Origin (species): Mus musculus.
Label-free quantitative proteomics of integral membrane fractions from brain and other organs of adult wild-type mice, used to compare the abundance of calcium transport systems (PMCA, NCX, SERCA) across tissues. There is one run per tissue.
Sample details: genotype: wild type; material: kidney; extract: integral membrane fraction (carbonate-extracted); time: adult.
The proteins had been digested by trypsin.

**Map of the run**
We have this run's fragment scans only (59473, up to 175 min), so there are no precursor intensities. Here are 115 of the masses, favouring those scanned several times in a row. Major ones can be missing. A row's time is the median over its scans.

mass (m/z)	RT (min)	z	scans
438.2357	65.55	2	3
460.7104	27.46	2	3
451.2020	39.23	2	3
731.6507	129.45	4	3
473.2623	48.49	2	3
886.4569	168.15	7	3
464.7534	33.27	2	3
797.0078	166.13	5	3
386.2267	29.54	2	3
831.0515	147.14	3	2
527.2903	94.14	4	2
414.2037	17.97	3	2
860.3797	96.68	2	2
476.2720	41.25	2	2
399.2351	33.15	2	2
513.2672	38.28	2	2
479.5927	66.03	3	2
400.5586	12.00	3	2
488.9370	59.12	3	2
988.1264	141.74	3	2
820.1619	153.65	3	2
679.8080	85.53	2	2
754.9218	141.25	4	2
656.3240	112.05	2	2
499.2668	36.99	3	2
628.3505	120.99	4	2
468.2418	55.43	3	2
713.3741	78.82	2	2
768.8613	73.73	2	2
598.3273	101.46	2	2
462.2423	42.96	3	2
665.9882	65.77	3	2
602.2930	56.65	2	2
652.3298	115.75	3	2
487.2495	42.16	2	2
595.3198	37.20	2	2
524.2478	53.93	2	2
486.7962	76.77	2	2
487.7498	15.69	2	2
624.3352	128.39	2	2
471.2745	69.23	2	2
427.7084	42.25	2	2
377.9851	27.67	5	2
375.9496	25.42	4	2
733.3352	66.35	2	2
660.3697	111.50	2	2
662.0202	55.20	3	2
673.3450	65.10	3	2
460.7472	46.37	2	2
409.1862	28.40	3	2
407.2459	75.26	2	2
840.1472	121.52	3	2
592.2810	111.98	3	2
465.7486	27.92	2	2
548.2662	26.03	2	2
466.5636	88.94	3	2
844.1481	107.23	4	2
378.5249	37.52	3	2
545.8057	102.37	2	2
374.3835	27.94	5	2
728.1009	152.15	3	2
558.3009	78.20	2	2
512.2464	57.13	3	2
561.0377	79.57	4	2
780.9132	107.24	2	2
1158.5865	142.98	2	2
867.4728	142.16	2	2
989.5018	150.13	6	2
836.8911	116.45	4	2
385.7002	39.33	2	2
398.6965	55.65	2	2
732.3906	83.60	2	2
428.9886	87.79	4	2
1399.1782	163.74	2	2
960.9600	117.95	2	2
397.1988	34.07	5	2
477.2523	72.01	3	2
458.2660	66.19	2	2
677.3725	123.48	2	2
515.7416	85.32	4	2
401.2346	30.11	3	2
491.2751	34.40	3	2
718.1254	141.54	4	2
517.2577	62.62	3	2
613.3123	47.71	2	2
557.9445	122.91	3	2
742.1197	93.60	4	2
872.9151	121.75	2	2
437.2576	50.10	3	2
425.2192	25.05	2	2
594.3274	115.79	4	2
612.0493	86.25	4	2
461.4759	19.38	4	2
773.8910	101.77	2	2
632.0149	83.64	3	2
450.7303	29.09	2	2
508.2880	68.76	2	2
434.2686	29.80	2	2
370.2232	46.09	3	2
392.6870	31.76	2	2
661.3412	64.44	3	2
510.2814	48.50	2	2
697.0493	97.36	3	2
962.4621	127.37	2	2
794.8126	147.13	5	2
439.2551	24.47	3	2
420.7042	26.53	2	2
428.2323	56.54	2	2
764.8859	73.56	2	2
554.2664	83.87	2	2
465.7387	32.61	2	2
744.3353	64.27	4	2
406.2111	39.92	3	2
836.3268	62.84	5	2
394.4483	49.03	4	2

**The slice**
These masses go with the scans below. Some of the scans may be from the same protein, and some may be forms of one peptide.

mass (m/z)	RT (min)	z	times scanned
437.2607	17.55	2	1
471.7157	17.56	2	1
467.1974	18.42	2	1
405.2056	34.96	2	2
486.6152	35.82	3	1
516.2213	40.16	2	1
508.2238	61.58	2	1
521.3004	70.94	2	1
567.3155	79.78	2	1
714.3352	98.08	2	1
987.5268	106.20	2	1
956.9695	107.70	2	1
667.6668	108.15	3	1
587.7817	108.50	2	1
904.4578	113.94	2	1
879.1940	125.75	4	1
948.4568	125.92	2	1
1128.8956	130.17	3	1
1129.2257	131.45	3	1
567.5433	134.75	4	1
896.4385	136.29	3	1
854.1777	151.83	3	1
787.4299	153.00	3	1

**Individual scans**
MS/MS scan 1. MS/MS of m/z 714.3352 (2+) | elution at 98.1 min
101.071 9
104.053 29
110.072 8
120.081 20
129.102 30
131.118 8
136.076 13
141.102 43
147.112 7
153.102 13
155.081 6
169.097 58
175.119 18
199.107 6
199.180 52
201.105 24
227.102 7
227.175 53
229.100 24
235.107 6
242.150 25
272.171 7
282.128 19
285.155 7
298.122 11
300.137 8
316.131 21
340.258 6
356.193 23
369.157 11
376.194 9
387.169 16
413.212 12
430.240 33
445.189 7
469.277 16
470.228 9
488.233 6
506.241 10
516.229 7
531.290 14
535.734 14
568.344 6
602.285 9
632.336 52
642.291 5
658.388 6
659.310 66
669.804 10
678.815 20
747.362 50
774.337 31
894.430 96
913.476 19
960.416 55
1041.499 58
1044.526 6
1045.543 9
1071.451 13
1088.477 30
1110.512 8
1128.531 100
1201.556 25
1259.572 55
Peptide call: APMSFFDTTPTGR [99%]
Annotated peaks: {"104.053": "imm. M", "120.081": "imm. F", "141.102": "a2", "169.097": "b2", "175.119": "y1", "199.107": "int TP", "201.105": "int PM-CO", "229.100": "int PM", "235.107": "int SF", "282.128": "b3-H2O", "298.122": "int PMS-H2O", "300.137": "b3", "316.131": "int PMS", "369.157": "b4-H2O", "387.169": "b4", "413.212": "y4-NH3", "430.240": "y4", "516.229": "b5-H2O", "531.290": "y5", "632.336": "y6", "669.804": "y12-H2O(2+)", "678.815": "y12(2+)", "747.362": "y7", "894.430": "y8", "1041.499": "y9", "1110.512": "y10-H2O", "1128.531": "y10", "1259.572": "y11"}

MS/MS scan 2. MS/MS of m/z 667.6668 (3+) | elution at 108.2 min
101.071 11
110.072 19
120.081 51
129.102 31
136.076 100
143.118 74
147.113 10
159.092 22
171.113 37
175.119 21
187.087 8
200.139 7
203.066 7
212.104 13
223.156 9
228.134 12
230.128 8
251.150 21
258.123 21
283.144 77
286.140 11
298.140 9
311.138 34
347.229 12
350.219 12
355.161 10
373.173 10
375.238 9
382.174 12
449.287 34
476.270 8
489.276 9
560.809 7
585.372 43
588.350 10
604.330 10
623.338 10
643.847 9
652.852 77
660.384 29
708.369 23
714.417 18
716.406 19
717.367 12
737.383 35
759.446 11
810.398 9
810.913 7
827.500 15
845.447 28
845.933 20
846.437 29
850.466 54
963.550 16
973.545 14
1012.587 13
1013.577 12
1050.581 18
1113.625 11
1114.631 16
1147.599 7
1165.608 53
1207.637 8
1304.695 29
Peptide call: YFAWEPSFKEQVNSIR [99%]
Annotated peaks: {"101.071": "imm. Q", "120.081": "imm. F", "136.076": "imm. Y", "159.092": "imm. W", "175.119": "y1", "200.139": "int QV-CO", "228.134": "int QV", "230.128": "int AW-CO", "258.123": "int AW", "283.144": "a2", "311.138": "b2", "375.238": "y3", "382.174": "b3", "489.276": "y4", "560.809": "y9(2+)", "588.350": "y5", "604.330": "y10(2+)", "643.847": "y11-H2O(2+)", "652.852": "y11(2+)", "708.369": "y12-H2O(2+)", "716.406": "y6", "717.367": "y12(2+)", "810.398": "y13(2+)", "845.447": "y7", "845.933": "y14(2+)", "846.437": "y14(2+) M+1", "973.545": "y8", "1207.637": "y10", "1304.695": "y11"}
Likely co-fragmented peptide: HLVVPNVQTGQLEPLLSR (3+), giving b2 251.150, b3 350.219, b4 449.287, y5 585.372, b6 660.384, y6 714.417, b7 759.446, y7 827.500, y10 1113.625

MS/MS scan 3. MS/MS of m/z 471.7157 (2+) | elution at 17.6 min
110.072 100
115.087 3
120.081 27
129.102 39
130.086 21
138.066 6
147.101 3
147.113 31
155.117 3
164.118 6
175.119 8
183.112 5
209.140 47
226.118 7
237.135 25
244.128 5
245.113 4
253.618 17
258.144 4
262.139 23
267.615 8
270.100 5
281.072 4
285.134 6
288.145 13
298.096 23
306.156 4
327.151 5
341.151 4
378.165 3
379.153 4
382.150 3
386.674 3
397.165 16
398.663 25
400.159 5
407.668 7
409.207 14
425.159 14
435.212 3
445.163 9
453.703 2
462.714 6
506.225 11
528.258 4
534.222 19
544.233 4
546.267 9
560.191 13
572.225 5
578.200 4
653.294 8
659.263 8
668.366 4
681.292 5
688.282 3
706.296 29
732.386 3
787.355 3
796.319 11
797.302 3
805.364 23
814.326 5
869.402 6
Peptide call: HVC(cam)HFDK [99%]
Annotated peaks: {"110.072": "imm. H", "120.081": "imm. F", "129.102": "y1-H2O", "130.086": "y1-NH3", "147.113": "y1", "209.140": "a2", "237.135": "b2", "244.128": "y2-H2O", "245.113": "y2-NH3", "262.139": "y2", "267.615": "b4(2+)", "270.100": "int C(cam)H-CO", "285.134": "int HF", "298.096": "int C(cam)H", "341.151": "b5(2+)", "379.153": "b3-H2O", "397.165": "b3", "398.663": "b6(2+)", "400.159": "int HFD", "409.207": "y3", "445.163": "int C(cam)HF", "462.714": "precursor-H2O(2+)", "506.225": "a4", "528.258": "y4-H2O", "534.222": "b4", "544.233": "int VC(cam)HF", "546.267": "y4", "560.191": "int C(cam)HFD", "653.294": "a5", "681.292": "b5", "688.282": "y5-H2O", "706.296": "y5", "787.355": "y6-H2O", "796.319": "b6", "805.364": "y6"}

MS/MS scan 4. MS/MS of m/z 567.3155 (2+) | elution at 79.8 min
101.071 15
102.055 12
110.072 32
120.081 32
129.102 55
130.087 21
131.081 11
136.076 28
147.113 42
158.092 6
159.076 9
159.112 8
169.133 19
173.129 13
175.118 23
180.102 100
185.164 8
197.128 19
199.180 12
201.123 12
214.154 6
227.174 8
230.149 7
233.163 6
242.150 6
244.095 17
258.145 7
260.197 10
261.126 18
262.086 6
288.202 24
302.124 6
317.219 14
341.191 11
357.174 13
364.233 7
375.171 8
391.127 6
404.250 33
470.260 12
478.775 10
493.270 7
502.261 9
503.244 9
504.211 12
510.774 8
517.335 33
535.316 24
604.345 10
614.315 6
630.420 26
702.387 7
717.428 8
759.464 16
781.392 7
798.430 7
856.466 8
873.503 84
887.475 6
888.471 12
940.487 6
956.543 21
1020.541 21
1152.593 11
Peptide call: IM(ox)NEILSGIK [99%]
Annotated peaks: {"102.055": "imm. E", "129.102": "y1-H2O", "130.087": "y1-NH3", "147.113": "y1", "197.128": "b2-CH4SO", "258.145": "int LSG", "260.197": "y2", "261.126": "b2", "317.219": "y3", "357.174": "int NEI", "375.171": "b3", "391.127": "int M(ox)NE", "404.250": "y4", "470.260": "int NEIL", "478.775": "y9-CH4SO(2+)", "502.261": "y9-NH3(2+)", "504.211": "b4", "510.774": "y9(2+)", "517.335": "y5", "535.316": "precursor-CH4SO(2+)", "630.420": "y6", "759.464": "y7", "873.503": "y8", "956.543": "y9-CH4SO", "1020.541": "y9"}

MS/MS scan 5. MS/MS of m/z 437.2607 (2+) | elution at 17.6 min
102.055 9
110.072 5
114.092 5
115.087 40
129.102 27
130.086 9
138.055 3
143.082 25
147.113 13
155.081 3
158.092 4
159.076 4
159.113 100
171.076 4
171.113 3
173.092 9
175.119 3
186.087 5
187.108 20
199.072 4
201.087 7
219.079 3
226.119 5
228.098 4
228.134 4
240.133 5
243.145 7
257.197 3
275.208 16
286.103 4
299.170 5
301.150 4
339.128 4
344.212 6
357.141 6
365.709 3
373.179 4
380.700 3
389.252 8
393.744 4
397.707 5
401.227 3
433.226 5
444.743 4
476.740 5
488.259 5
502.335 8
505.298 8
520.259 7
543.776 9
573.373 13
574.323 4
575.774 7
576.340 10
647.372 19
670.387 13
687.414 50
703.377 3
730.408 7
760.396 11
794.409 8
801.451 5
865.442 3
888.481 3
Peptide call: SVNALNKK [99%]
Annotated peaks: {"129.102": "y1-H2O", "130.086": "y1-NH3", "147.113": "y1", "158.092": "int NA-CO", "159.113": "a2", "186.087": "int NA", "187.108": "b2", "228.134": "int LN", "243.145": "int NK", "257.197": "y2-H2O", "275.208": "y2", "299.170": "int NAL", "301.150": "b3", "344.212": "y6(2+)", "389.252": "y3", "393.744": "y7(2+)", "502.335": "y4", "573.373": "y5", "670.387": "y6-NH3", "687.414": "y6"}
Likely co-fragmented peptide: AAESSAM(ox)AATEKK (3+), giving b2 143.082, y4 505.298, y6 647.372, y7 794.409, y8 865.442

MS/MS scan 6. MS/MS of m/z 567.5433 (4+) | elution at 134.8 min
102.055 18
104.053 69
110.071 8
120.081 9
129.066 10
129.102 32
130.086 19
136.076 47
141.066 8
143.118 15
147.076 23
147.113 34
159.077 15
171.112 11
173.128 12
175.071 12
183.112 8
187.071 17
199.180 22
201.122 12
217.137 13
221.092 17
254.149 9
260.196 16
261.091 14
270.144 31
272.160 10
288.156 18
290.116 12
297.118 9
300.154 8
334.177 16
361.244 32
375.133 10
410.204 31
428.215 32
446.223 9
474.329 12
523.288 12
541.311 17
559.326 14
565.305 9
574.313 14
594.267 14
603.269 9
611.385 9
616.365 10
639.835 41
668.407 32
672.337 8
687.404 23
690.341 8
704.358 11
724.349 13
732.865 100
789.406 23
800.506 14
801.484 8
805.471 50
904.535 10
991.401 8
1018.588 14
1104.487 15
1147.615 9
Peptide call: SSLISAMLGEMENVHGHITIK [99%]
Annotated peaks: {"102.055": "imm. E", "104.053": "imm. M", "110.071": "imm. H", "129.102": "y1-H2O", "130.086": "y1-NH3", "141.066": "int SA-H2O", "143.118": "int LG-CO", "147.076": "a2", "147.113": "y1", "159.077": "int SA", "171.112": "int LG", "173.128": "int SL-CO", "175.071": "b2", "183.112": "int SL-H2O", "187.071": "int GE", "201.122": "int SL", "254.149": "int ISA-H2O", "260.196": "y2", "261.091": "int EM", "270.144": "b3-H2O", "272.160": "int ISA", "288.156": "b3", "290.116": "int SAM", "300.154": "int LGE", "361.244": "y3", "375.133": "int MEN", "474.329": "y4", "565.305": "y10-H2O(2+)", "574.313": "y10(2+)", "611.385": "y5", "639.835": "y11(2+)", "668.407": "y6", "672.337": "b7-H2O", "690.341": "b7", "704.358": "y12(2+)", "724.349": "y13-NH3(2+)", "732.865": "y13(2+)", "789.406": "y14(2+)", "805.471": "y7", "904.535": "y8", "1018.588": "y9", "1147.615": "y10"}

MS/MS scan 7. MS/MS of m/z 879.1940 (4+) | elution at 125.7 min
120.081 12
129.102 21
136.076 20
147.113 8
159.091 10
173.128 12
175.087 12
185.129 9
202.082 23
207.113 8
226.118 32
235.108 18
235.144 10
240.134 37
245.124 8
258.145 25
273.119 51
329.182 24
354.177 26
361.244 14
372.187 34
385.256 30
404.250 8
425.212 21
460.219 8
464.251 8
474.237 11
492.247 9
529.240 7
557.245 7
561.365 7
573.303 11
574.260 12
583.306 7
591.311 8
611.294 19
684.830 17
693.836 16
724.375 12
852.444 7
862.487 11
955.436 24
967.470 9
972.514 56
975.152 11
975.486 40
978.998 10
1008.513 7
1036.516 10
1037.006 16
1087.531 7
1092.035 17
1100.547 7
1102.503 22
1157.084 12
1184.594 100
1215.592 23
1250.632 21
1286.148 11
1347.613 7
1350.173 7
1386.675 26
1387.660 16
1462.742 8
Peptide call: GSIAYVPQQAWIQN(deam)GTIKDNILFGSEYDEKK [85%]
Annotated peaks: {"120.081": "imm. F", "129.102": "y1-H2O", "136.076": "imm. Y", "147.113": "y1", "159.091": "imm. W", "240.134": "b3-H2O", "258.145": "b3", "329.182": "b4", "354.177": "int PQQ", "404.250": "y3", "425.212": "int PQQA", "464.251": "a5", "474.237": "b5-H2O", "492.247": "b5", "573.303": "b6-H2O", "591.311": "b6", "611.294": "int PQQAW", "724.375": "int PQQAWI", "955.436": "y8", "975.152": "y25(3+)", "1036.516": "b19(2+)", "1092.035": "y19-NH3(2+)", "1100.547": "y19(2+)", "1102.503": "y9", "1157.084": "y20(2+)", "1215.592": "y10"}

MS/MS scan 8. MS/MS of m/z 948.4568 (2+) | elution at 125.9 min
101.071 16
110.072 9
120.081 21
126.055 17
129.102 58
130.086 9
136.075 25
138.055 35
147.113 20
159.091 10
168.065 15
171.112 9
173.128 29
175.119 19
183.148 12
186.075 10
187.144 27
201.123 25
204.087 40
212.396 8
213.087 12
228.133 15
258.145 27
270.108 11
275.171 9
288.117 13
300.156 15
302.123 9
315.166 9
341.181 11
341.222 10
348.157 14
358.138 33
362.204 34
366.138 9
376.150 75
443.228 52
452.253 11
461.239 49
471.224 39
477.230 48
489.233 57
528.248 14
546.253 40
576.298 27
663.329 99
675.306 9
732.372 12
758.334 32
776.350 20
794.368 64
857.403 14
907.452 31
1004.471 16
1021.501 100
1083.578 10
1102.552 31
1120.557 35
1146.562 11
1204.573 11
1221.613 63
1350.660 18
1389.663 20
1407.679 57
Peptide call: (pyro)-QYTIGETVNLMSVDSQK [99%]
Annotated peaks: {"101.071": "imm. Q", "129.102": "y1-H2O", "130.086": "y1-NH3", "136.075": "imm. Y", "147.113": "y1", "171.112": "int IG", "173.128": "int TV-CO", "201.123": "int TV", "228.133": "int NL", "258.145": "y2-NH3", "270.108": "int GET-H2O", "275.171": "y2", "288.117": "int GET", "300.156": "int IGE", "315.166": "int TVN", "348.157": "a3", "358.138": "b3-H2O", "362.204": "y3", "376.150": "b3", "461.239": "a4", "471.224": "b4-H2O", "477.230": "y4", "489.233": "b4", "528.248": "b5-H2O", "546.253": "b5", "576.298": "y5", "663.329": "y6", "675.306": "b6", "758.334": "b7-H2O", "776.350": "b7", "794.368": "y7", "857.403": "b8-H2O", "907.452": "y8", "1004.471": "y9-NH3", "1021.501": "y9", "1102.552": "b10", "1120.557": "y10", "1204.573": "y11-NH3", "1221.613": "y11", "1350.660": "y12", "1389.663": "y13-H2O", "1407.679": "y13"}

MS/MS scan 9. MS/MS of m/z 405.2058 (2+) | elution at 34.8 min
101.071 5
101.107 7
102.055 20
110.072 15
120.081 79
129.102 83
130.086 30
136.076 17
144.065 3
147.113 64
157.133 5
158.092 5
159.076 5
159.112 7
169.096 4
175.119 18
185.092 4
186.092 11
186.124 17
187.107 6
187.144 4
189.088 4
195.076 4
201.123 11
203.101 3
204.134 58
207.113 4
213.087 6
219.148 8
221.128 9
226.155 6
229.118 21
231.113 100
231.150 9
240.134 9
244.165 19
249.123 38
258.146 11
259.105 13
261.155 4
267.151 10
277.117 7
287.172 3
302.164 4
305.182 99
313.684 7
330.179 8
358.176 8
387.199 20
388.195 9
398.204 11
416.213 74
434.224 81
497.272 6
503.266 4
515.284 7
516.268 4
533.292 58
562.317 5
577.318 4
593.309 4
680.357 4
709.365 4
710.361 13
Peptide call: EFVETGK [99%]
Annotated peaks: {"101.107": "imm. K", "102.055": "a1", "120.081": "imm. F", "129.102": "y1-H2O", "130.086": "y1-NH3", "147.113": "y1", "159.076": "int TG", "186.124": "y2-H2O", "187.107": "y2-NH3", "201.123": "int VE-CO", "204.134": "y2", "229.118": "int VE", "249.123": "a2", "258.146": "y5-H2O(2+)", "259.105": "b2-H2O", "267.151": "y5(2+)", "277.117": "b2", "287.172": "y3-H2O", "305.182": "y3", "358.176": "b3-H2O", "416.213": "y4-H2O", "434.224": "y4", "515.284": "y5-H2O", "516.268": "y5-NH3", "533.292": "y5", "680.357": "y6"}

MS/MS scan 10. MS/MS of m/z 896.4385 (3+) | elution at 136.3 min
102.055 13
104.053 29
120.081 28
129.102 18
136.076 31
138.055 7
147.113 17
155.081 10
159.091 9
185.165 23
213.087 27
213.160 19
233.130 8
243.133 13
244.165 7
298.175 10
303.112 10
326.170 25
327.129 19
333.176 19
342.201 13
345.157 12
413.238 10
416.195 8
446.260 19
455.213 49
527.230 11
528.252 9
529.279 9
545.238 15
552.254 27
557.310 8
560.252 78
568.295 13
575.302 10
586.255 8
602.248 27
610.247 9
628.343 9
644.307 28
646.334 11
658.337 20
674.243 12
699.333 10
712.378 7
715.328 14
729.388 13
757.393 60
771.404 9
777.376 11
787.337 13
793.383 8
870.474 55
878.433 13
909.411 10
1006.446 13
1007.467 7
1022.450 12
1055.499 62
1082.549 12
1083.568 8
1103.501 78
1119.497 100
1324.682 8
Peptide call: VIEAC(cam)ALLPDLEM(ox)LPGGDMAEIGEK [65%]; or VIEAC(cam)ALLPDLEMLPGGDM(ox)AEIGEK [30%]
Annotated peaks under the best match: {"102.055": "imm. E", "104.053": "imm. M", "129.102": "y1-H2O", "147.113": "y1", "185.165": "a2", "213.160": "b2", "303.112": "int AC(cam)A", "326.170": "int LPD", "327.129": "int PGGD", "333.176": "y3", "342.201": "b3", "345.157": "int C(cam)AL", "413.238": "b4", "416.195": "int AC(cam)AL", "446.260": "y4", "455.213": "int PDLE", "552.254": "y11(2+)", "575.302": "y5", "602.248": "int PDLEM(ox)", "644.307": "b6", "646.334": "y6", "715.328": "int PDLEM(ox)L", "757.393": "b7", "777.376": "y7", "870.474": "b8", "909.411": "y17(2+)", "1006.446": "y10", "1082.549": "b10", "1103.501": "y11", "1324.682": "b12"}

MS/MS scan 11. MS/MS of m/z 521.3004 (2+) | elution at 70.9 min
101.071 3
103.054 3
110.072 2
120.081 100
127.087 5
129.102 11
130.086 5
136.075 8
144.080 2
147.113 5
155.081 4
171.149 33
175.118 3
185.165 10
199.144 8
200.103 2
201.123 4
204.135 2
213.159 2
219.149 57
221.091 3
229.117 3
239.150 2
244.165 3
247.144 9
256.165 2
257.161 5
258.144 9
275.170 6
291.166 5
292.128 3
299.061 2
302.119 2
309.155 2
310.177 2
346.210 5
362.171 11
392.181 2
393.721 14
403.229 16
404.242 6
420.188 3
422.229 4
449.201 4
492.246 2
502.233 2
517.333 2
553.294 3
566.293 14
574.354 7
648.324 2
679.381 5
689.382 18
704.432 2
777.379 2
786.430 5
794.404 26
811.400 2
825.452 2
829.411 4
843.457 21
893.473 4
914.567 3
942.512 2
Peptide call: VVGPN(deam)GLLSGK [99%]
Annotated peaks: {"129.102": "y1-H2O", "130.086": "y1-NH3", "147.113": "y1", "171.149": "a2", "199.144": "b2", "204.135": "y2", "256.165": "b3", "258.144": "int LSG", "291.166": "y3", "393.721": "y8(2+)", "404.242": "y4", "422.229": "y9(2+)", "517.333": "y5", "574.354": "y6", "689.382": "y7", "786.430": "y8", "825.452": "y9-H2O", "843.457": "y9", "942.512": "y10"}

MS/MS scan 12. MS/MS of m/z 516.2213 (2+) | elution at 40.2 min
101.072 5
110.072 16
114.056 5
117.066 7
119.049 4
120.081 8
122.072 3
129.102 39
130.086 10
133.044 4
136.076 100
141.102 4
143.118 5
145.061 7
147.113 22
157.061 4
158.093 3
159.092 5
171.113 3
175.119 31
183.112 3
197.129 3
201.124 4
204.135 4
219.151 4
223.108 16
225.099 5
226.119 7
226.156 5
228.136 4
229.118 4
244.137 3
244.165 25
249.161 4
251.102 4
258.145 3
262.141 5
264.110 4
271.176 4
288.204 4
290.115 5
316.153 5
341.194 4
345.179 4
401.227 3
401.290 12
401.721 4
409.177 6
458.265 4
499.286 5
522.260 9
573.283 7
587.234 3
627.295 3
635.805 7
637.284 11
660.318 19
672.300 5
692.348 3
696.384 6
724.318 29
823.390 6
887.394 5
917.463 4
Peptide call: GSYSDLM(ox)DK [99%]
Annotated peaks: {"117.066": "a2", "129.102": "y1-H2O", "130.086": "y1-NH3", "136.076": "imm. Y", "145.061": "b2", "147.113": "y1", "262.141": "y2", "290.115": "b3-H2O", "316.153": "int SDL", "345.179": "y3-CH4SO", "409.177": "y3", "458.265": "y4-CH4SO", "522.260": "y4", "637.284": "y5", "660.318": "y6-CH4SO", "724.318": "y6", "823.390": "y7-CH4SO", "887.394": "y7"}

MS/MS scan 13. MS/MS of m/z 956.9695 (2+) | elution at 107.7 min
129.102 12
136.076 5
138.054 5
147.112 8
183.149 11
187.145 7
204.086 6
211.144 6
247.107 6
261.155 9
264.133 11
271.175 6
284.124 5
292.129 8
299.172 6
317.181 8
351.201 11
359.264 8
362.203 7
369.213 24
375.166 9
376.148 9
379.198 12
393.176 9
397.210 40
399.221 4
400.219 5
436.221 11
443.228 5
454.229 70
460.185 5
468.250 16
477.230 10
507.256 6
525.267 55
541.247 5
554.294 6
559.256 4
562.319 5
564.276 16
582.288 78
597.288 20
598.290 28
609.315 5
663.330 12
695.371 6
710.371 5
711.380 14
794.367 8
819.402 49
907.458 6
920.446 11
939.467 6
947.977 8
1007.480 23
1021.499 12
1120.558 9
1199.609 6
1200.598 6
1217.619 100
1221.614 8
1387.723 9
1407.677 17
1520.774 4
Compared with scan 8, this peptide measures about 17.03 Da heavier. The peaks in common include that scan's y4, y6, y7, y8, y9, y10, y11 and y13. Moved by the same mass: scan 8's b3 to 393.176.
Peptide call: QYTIGETVNLMSVDSQK [99%]
Annotated peaks: {"129.102": "y1-H2O", "136.076": "imm. Y", "147.112": "y1", "264.133": "a2", "292.129": "b2", "362.203": "y3", "375.166": "b3-H2O", "376.148": "b3-NH3", "393.176": "b3", "454.229": "y8(2+)", "477.230": "y4", "663.330": "y6", "794.367": "y7", "907.458": "y8", "1021.499": "y9", "1120.558": "y10", "1221.614": "y11", "1407.677": "y13", "1520.774": "y14"}

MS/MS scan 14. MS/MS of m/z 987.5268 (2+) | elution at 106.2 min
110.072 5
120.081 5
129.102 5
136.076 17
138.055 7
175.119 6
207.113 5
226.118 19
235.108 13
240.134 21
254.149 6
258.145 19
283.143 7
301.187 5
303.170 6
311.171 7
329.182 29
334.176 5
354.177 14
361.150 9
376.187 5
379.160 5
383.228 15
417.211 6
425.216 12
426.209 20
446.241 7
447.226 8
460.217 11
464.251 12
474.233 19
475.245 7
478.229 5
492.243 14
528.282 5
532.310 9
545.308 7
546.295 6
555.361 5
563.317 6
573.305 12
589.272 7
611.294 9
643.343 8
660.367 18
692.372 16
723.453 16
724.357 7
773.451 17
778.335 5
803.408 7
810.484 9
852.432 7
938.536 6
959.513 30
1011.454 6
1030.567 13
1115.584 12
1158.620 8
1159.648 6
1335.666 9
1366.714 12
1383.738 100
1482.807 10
Relative to scan 7, this peptide measures about 1539.71 Da lighter. Shared peaks include that scan's b3, b4 and b5.
Peptide call: GSIAYVPQQAWIQNGTIK [99%]
Annotated peaks: {"129.102": "y1-H2O", "136.076": "imm. Y", "207.113": "int AY-CO", "226.118": "int PQ", "235.108": "int AY", "240.134": "b3-H2O", "258.145": "b3", "301.187": "a4", "311.171": "b4-H2O", "329.182": "b4", "334.176": "int AYV", "354.177": "int PQQ", "425.216": "int PQQA", "464.251": "a5", "474.233": "b5-H2O", "492.243": "b5", "532.310": "y5", "573.305": "b6-H2O", "611.294": "int PQQAW", "643.343": "y6-NH3", "660.367": "y6", "692.372": "y12(2+)", "773.451": "y7", "1030.567": "y9", "1158.620": "y10", "1366.714": "y12-NH3", "1383.738": "y12", "1482.807": "y13"}

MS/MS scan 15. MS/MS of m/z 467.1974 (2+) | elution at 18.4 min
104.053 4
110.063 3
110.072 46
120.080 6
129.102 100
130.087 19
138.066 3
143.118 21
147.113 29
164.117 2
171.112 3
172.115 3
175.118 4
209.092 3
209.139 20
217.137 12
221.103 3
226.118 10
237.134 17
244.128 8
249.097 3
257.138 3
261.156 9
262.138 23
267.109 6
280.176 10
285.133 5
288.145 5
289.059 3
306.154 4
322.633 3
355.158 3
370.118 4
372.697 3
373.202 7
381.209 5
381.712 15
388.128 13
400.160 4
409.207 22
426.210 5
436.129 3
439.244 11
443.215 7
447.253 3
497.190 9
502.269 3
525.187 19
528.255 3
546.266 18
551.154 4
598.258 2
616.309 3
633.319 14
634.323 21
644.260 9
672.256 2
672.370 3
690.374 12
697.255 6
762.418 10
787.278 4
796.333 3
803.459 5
Against scan 3, the neutral mass is about 9.04 Da lighter. The peaks in common include scan 3's b2, y1, y2, y3 and y4. Shifted by that mass: that scan's b3 to 388.128, b4 to 525.187, b5 to 672.256, b6 to 787.278, y5 to 697.255.
Peptide call: HVC(triox)HFDK [90%]
Annotated peaks: {"110.072": "imm. H", "120.080": "imm. F", "129.102": "y1-H2O", "130.087": "y1-NH3", "147.113": "y1", "209.139": "a2", "237.134": "b2", "244.128": "y2-H2O", "257.138": "int HF-CO", "262.138": "y2", "285.133": "int HF", "289.059": "int C(triox)H", "370.118": "b3-H2O", "388.128": "b3", "400.160": "int HFD", "409.207": "y3", "436.129": "int C(triox)HF", "497.190": "a4", "525.187": "b4", "528.255": "y4-H2O", "546.266": "y4", "551.154": "int C(triox)HFD", "644.260": "a5", "672.256": "b5", "697.255": "y5", "787.278": "b6", "796.333": "y6"}

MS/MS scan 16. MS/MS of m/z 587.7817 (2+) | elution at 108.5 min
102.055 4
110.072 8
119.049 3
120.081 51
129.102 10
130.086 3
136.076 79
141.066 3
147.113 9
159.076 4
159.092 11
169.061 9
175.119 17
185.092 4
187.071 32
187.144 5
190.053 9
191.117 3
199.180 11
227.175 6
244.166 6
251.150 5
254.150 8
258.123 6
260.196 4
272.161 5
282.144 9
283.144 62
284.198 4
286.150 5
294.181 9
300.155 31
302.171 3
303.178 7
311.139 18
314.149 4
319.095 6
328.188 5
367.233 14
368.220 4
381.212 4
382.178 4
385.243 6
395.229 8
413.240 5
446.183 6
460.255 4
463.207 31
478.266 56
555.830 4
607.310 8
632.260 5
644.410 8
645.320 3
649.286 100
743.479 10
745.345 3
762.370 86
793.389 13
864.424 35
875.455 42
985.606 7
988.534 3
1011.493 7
Against scan 2, this peptide measures about 826.43 Da lighter. Shared peaks include scan 2's b2 and b3. Shifted by that mass: scan 2's y8 to 147.113 (y1 here), y10 to 381.212 (y3 here), y11 to 478.266 (y4 here).
Peptide call: YFAWEPSFK [99%]
Annotated peaks: {"102.055": "imm. E", "120.081": "imm. F", "129.102": "y1-H2O", "130.086": "y1-NH3", "136.076": "imm. Y", "147.113": "y1", "159.092": "imm. W", "283.144": "a2", "294.181": "y2", "311.139": "b2", "381.212": "y3", "382.178": "b3", "460.255": "y4-H2O", "478.266": "y4", "607.310": "y5", "793.389": "y6", "864.424": "y7", "1011.493": "y8"}
Likely co-fragmented peptide: EGLLLWC(cam)QR (2+), giving y1 175.119, b2 187.071, b3 300.155, y2 303.178, b4 413.240, y3 463.207, y4 649.286, y5 762.370, y6 875.455, y7 988.534

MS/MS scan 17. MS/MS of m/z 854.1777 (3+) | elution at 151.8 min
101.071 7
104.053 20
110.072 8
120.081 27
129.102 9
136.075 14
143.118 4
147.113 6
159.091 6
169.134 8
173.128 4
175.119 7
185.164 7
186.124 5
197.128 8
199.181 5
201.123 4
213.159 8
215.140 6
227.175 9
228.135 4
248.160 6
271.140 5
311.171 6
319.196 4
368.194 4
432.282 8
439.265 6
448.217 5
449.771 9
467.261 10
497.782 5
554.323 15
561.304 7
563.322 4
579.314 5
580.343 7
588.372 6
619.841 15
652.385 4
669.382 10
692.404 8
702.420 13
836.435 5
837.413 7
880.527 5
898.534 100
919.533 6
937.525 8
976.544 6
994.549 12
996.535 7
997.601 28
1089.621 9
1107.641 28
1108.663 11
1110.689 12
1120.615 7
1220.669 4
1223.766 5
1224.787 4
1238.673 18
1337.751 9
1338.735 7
Peptide call: ELGPSILAGVGLMVLLVPVNGVLATK [99%]
Annotated peaks: {"104.053": "imm. M", "129.102": "y1-H2O", "147.113": "y1", "169.134": "int VP-CO", "173.128": "int SI-CO", "185.164": "int VL-CO", "197.128": "int VP", "199.181": "int IL-CO", "201.123": "int SI", "213.159": "int VL", "215.140": "a2", "227.175": "int IL", "228.135": "int AGV", "248.160": "y2", "271.140": "int VNG", "311.171": "int PVN", "319.196": "y3", "368.194": "int PVNG", "432.282": "y4", "449.771": "y9(2+)", "467.261": "int PVNGV", "579.314": "b6-H2O", "580.343": "int PVNGVL", "588.372": "y6", "692.404": "b7-H2O", "702.420": "y7", "880.527": "y9-H2O", "898.534": "y9", "919.533": "b10-H2O", "937.525": "b10", "976.544": "b11-H2O", "994.549": "b11", "997.601": "y10", "1089.621": "b12-H2O", "1107.641": "b12", "1110.689": "y11", "1220.669": "b13-H2O", "1223.766": "y12", "1238.673": "b13", "1337.751": "b14"}

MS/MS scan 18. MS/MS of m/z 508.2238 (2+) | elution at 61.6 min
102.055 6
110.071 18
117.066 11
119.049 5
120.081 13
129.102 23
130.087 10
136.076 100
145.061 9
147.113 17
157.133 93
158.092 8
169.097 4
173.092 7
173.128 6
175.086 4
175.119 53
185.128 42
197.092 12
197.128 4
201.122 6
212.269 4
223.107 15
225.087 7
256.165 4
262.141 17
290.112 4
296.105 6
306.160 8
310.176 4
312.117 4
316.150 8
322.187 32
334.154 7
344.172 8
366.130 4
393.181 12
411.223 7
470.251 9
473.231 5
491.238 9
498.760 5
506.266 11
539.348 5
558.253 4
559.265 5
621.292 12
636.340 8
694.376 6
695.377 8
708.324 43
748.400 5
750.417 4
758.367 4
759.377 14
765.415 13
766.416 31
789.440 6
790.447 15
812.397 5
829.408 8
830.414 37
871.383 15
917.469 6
Compared with scan 12, this peptide measures about 16.00 Da lighter. Shared peaks include that scan's b2, y1 and y2. Moved by the same mass: that scan's y3 to 393.181, y4 to 506.266, y5 to 621.292, y6 to 708.324, y7 to 871.383.
Peptide call: GSYSDLMDK [99%]
Annotated peaks: {"117.066": "a2", "129.102": "y1-H2O", "130.087": "y1-NH3", "136.076": "imm. Y", "145.061": "b2", "147.113": "y1", "262.141": "y2", "290.112": "b3-H2O", "316.150": "int SDL", "366.130": "int YSD", "393.181": "y3", "506.266": "y4", "621.292": "y5", "708.324": "y6", "871.383": "y7"}

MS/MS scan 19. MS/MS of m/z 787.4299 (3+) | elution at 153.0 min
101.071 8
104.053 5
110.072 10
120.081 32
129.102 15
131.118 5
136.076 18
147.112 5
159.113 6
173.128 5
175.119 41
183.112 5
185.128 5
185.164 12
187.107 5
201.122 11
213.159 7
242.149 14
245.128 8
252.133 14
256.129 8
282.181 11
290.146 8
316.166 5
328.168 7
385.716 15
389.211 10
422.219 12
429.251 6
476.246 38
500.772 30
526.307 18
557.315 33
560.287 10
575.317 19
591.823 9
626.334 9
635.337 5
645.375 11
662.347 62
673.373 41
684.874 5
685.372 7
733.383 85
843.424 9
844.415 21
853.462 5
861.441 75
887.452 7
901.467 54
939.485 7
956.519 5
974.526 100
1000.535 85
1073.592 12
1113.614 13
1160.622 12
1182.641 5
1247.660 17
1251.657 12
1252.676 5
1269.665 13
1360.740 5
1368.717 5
Peptide call: FPLAMLPMVISSVIQASVSVDR [98%]
Annotated peaks: {"101.071": "imm. Q", "104.053": "imm. M", "120.081": "imm. F", "159.113": "int SV-CO", "173.128": "int IS-CO", "175.119": "y1", "183.112": "int IS-H2O", "185.128": "int LA", "185.164": "int VI-CO", "187.107": "int SV", "201.122": "int IS", "213.159": "int VI", "242.149": "int IQ", "245.128": "b2", "282.181": "int PLA", "290.146": "y2", "316.166": "int LAM", "328.168": "int PMV", "389.211": "y3", "422.219": "y8-H2O(2+)", "429.251": "b4", "476.246": "y4", "526.307": "int PLAML", "560.287": "b5", "575.317": "y5", "645.375": "a6", "662.347": "y6", "673.373": "b6", "733.383": "y7", "843.424": "y8-H2O", "844.415": "y8-NH3", "861.441": "y8", "901.467": "b8", "956.519": "y9-H2O", "974.526": "y9", "1000.535": "b9", "1073.592": "y10", "1113.614": "b10", "1160.622": "y11", "1182.641": "b11-H2O", "1247.660": "y12", "1269.665": "b12-H2O", "1360.740": "y13"}

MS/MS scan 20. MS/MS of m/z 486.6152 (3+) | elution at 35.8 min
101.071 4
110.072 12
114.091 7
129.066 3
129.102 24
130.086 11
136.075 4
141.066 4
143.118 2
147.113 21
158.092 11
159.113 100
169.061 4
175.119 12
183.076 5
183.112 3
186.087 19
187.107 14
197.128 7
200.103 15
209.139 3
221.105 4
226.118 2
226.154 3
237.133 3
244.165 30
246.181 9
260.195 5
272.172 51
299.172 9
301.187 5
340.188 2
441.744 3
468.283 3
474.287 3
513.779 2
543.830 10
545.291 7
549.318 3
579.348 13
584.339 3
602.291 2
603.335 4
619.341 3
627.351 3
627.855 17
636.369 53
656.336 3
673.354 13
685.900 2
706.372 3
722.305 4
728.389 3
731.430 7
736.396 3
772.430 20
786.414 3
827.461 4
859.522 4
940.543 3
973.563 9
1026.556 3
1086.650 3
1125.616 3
Against scan 5, the neutral mass is about 584.32 Da heavier. Shared peaks include scan 5's b2 and y1. Shifted by that mass, divided by the ion's charge: that scan's y2 to 859.522 (y7 here), y3 to 973.563 (y8 here), y4 to 1086.650 (y9 here), y6(2+) to 636.369 (y11(2+) here), y7(2+) to 685.900 (y12(2+) here).
Peptide call: SVNALNKKEEVVK [99%]
Annotated peaks: {"129.102": "y1-H2O", "130.086": "y1-NH3", "147.113": "y1", "158.092": "int NA-CO", "159.113": "a2", "186.087": "int NA", "187.107": "b2", "246.181": "y2", "299.172": "int NAL", "474.287": "y4", "543.830": "y9(2+)", "579.348": "y10(2+)", "603.335": "y5", "627.855": "y11-NH3(2+)", "636.369": "y11(2+)", "685.900": "y12(2+)", "731.430": "y6", "859.522": "y7", "973.563": "y8", "1086.650": "y9"}

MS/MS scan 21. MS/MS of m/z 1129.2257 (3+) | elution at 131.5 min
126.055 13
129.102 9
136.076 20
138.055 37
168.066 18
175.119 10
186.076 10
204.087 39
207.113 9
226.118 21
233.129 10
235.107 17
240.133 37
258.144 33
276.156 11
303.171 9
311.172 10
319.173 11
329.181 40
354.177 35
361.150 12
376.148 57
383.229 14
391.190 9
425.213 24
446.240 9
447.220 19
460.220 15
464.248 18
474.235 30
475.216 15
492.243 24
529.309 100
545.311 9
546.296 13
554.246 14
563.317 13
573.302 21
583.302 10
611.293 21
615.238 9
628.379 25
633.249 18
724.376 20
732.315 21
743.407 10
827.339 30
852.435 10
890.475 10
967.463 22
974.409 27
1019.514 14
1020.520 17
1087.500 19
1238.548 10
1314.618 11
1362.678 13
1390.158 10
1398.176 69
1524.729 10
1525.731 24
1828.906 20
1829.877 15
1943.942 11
Against scan 7, this peptide measures about 128.09 Da lighter. Shared peaks include that scan's b3, b4 and b5. Shifted by that mass: that scan's y3 to 276.156 (y2 here), y8 to 827.339 (y7 here), y9 to 974.409 (y8 here), y10 to 1087.500 (y9 here).
Peptide call: GSIAYVPQQAWIQN(deam)GTIKDNILFGSEYDEK [65%]
Annotated peaks: {"129.102": "y1-H2O", "136.076": "imm. Y", "240.133": "b3-H2O", "258.144": "b3", "276.156": "y2", "311.172": "b4-H2O", "329.181": "b4", "354.177": "int PQQ", "425.213": "int PQQA", "464.248": "a5", "474.235": "b5-H2O", "492.243": "b5", "554.246": "y4", "573.302": "b6-H2O", "611.293": "int PQQAW", "724.376": "int PQQAWI", "827.339": "y7", "974.409": "y8", "1087.500": "y9", "1314.618": "y11", "1398.176": "y24(2+)", "1828.906": "b17", "1943.942": "y17"}

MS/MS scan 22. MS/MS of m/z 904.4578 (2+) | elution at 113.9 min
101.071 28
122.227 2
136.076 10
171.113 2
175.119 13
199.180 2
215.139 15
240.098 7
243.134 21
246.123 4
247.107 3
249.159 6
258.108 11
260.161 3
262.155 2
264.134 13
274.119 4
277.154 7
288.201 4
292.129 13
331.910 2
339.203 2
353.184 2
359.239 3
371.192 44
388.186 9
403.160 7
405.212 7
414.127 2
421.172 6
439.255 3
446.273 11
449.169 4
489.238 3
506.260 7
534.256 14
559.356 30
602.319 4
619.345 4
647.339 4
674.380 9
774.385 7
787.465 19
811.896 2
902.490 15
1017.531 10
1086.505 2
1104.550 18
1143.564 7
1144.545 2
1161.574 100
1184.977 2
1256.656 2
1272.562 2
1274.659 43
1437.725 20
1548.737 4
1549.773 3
Peptide call: LEQYLGSDDLDLSAIR [99%]
Annotated peaks: {"101.071": "imm. Q", "136.076": "imm. Y", "171.113": "int LG", "175.119": "y1", "215.139": "a2", "240.098": "int EQ-H2O", "243.134": "b2", "249.159": "int YL-CO", "258.108": "int EQ", "264.134": "int QY-CO", "277.154": "int YL", "288.201": "y2", "292.129": "int QY", "353.184": "b3-H2O", "359.239": "y3", "371.192": "b3", "403.160": "int EQY-H2O", "405.212": "int QYL", "421.172": "int EQY", "446.273": "y4", "506.260": "a4", "534.256": "b4", "559.356": "y5", "619.345": "a5", "647.339": "b5", "674.380": "y6", "774.385": "y14-H2O(2+)", "787.465": "y7", "902.490": "y8", "1017.531": "y9", "1104.550": "y10", "1143.564": "y11-H2O", "1144.545": "y11-NH3", "1161.574": "y11", "1256.656": "y12-H2O", "1274.659": "y12", "1437.725": "y13", "1548.737": "y14-NH3"}

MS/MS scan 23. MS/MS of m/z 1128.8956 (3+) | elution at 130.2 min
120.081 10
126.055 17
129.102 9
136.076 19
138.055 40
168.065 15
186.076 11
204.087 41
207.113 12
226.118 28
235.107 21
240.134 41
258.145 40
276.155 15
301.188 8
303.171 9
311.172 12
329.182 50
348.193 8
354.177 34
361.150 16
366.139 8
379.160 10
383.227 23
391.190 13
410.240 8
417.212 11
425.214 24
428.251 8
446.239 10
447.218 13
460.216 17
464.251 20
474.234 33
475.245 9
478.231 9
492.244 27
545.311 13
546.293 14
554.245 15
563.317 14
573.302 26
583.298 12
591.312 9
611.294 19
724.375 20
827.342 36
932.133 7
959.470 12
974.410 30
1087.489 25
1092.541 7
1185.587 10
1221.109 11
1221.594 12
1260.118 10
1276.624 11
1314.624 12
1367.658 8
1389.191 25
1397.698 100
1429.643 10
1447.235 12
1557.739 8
Relative to scan 14, the neutral mass is about 1410.63 Da heavier. Recurring here: that scan's b3, b4 and b5. Shifted by that mass, divided by the ion's charge: that scan's y12(2+) to 1397.698 (y24(2+) here).
Peptide call: GSIAYVPQQAWIQNGTIKDNILFGSEYDEK [99%]
Annotated peaks: {"120.081": "imm. F", "129.102": "y1-H2O", "136.076": "imm. Y", "207.113": "int AY-CO", "226.118": "int PQ", "235.107": "int AY", "240.134": "b3-H2O", "258.145": "b3", "276.155": "y2", "301.188": "a4", "311.172": "b4-H2O", "329.182": "b4", "348.193": "int IAY", "354.177": "int PQQ", "425.214": "int PQQA", "464.251": "a5", "474.234": "b5-H2O", "492.244": "b5", "554.245": "y4", "563.317": "a6", "573.302": "b6-H2O", "591.312": "b6", "611.294": "int PQQAW", "724.375": "int PQQAWI", "827.342": "y7", "974.410": "y8", "1087.489": "y9", "1092.541": "y19(2+)", "1185.587": "y20(2+)", "1221.109": "y21(2+)", "1276.624": "y22-NH3(2+)", "1314.624": "y11", "1389.191": "y24-NH3(2+)", "1397.698": "y24(2+)", "1429.643": "y12", "1447.235": "y25(2+)", "1557.739": "y13"}

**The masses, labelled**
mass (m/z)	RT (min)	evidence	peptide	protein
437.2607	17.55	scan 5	SVNALNKK	Abcc2
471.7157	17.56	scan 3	HVC(cam)HFDK	Abcc2
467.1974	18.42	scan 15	HVC(triox)HFDK	Abcc2
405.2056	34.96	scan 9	EFVETGK	Abcc2
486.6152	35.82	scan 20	SVNALNKKEEVVK	Abcc2
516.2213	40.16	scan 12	GSYSDLM(ox)DK	Abcc2
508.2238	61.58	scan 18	GSYSDLMDK	Abcc2
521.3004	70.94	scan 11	VVGPN(deam)GLLSGK	Abcc2
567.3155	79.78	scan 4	IM(ox)NEILSGIK	Abcc2
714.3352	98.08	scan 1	APMSFFDTTPTGR	Abcc2
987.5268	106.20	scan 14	GSIAYVPQQAWIQNGTIK	Abcc2
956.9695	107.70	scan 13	QYTIGETVNLMSVDSQK	Abcc2
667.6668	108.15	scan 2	YFAWEPSFKEQVNSIR	Abcc2
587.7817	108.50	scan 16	YFAWEPSFK	Abcc2
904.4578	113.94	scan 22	LEQYLGSDDLDLSAIR	Abcc2
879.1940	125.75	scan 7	GSIAYVPQQAWIQN(deam)GTIKDNILFGSEYDEKK	Abcc2
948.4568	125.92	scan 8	(pyro)-QYTIGETVNLMSVDSQK	Abcc2
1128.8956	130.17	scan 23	GSIAYVPQQAWIQNGTIKDNILFGSEYDEK	Abcc2
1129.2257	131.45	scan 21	GSIAYVPQQAWIQN(deam)GTIKDNILFGSEYDEK (uncertain)	Abcc2, if the peptide is right
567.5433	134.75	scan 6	SSLISAMLGEMENVHGHITIK	Abcc2
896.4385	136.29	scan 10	VIEAC(cam)ALLPDLEM(ox)LPGGDMAEIGEK (site uncertain)	Abcc2
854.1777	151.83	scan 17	ELGPSILAGVGLMVLLVPVNGVLATK	Abcc2
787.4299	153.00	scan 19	FPLAMLPMVISSVIQASVSVDR	Abcc2

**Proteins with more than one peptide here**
- Scans 1, 2, 3, 4, 5, 6, 7, 8, 9, 10, 11, 12, 13, 14, 15, 16, 17, 18, 19, 20, 22 and 23: 19 peptides of ATP-binding cassette sub-family C member 2 (Abcc2, Q8VI47). These scans cover residues 412-428, 456-481, 499-508, 512-527, 589-633, 676-727, 731-755, 801-811, 841-849, 933-945, 953-959 and 1065-1077 of its 1543 residues. Scan 21 may belong here too.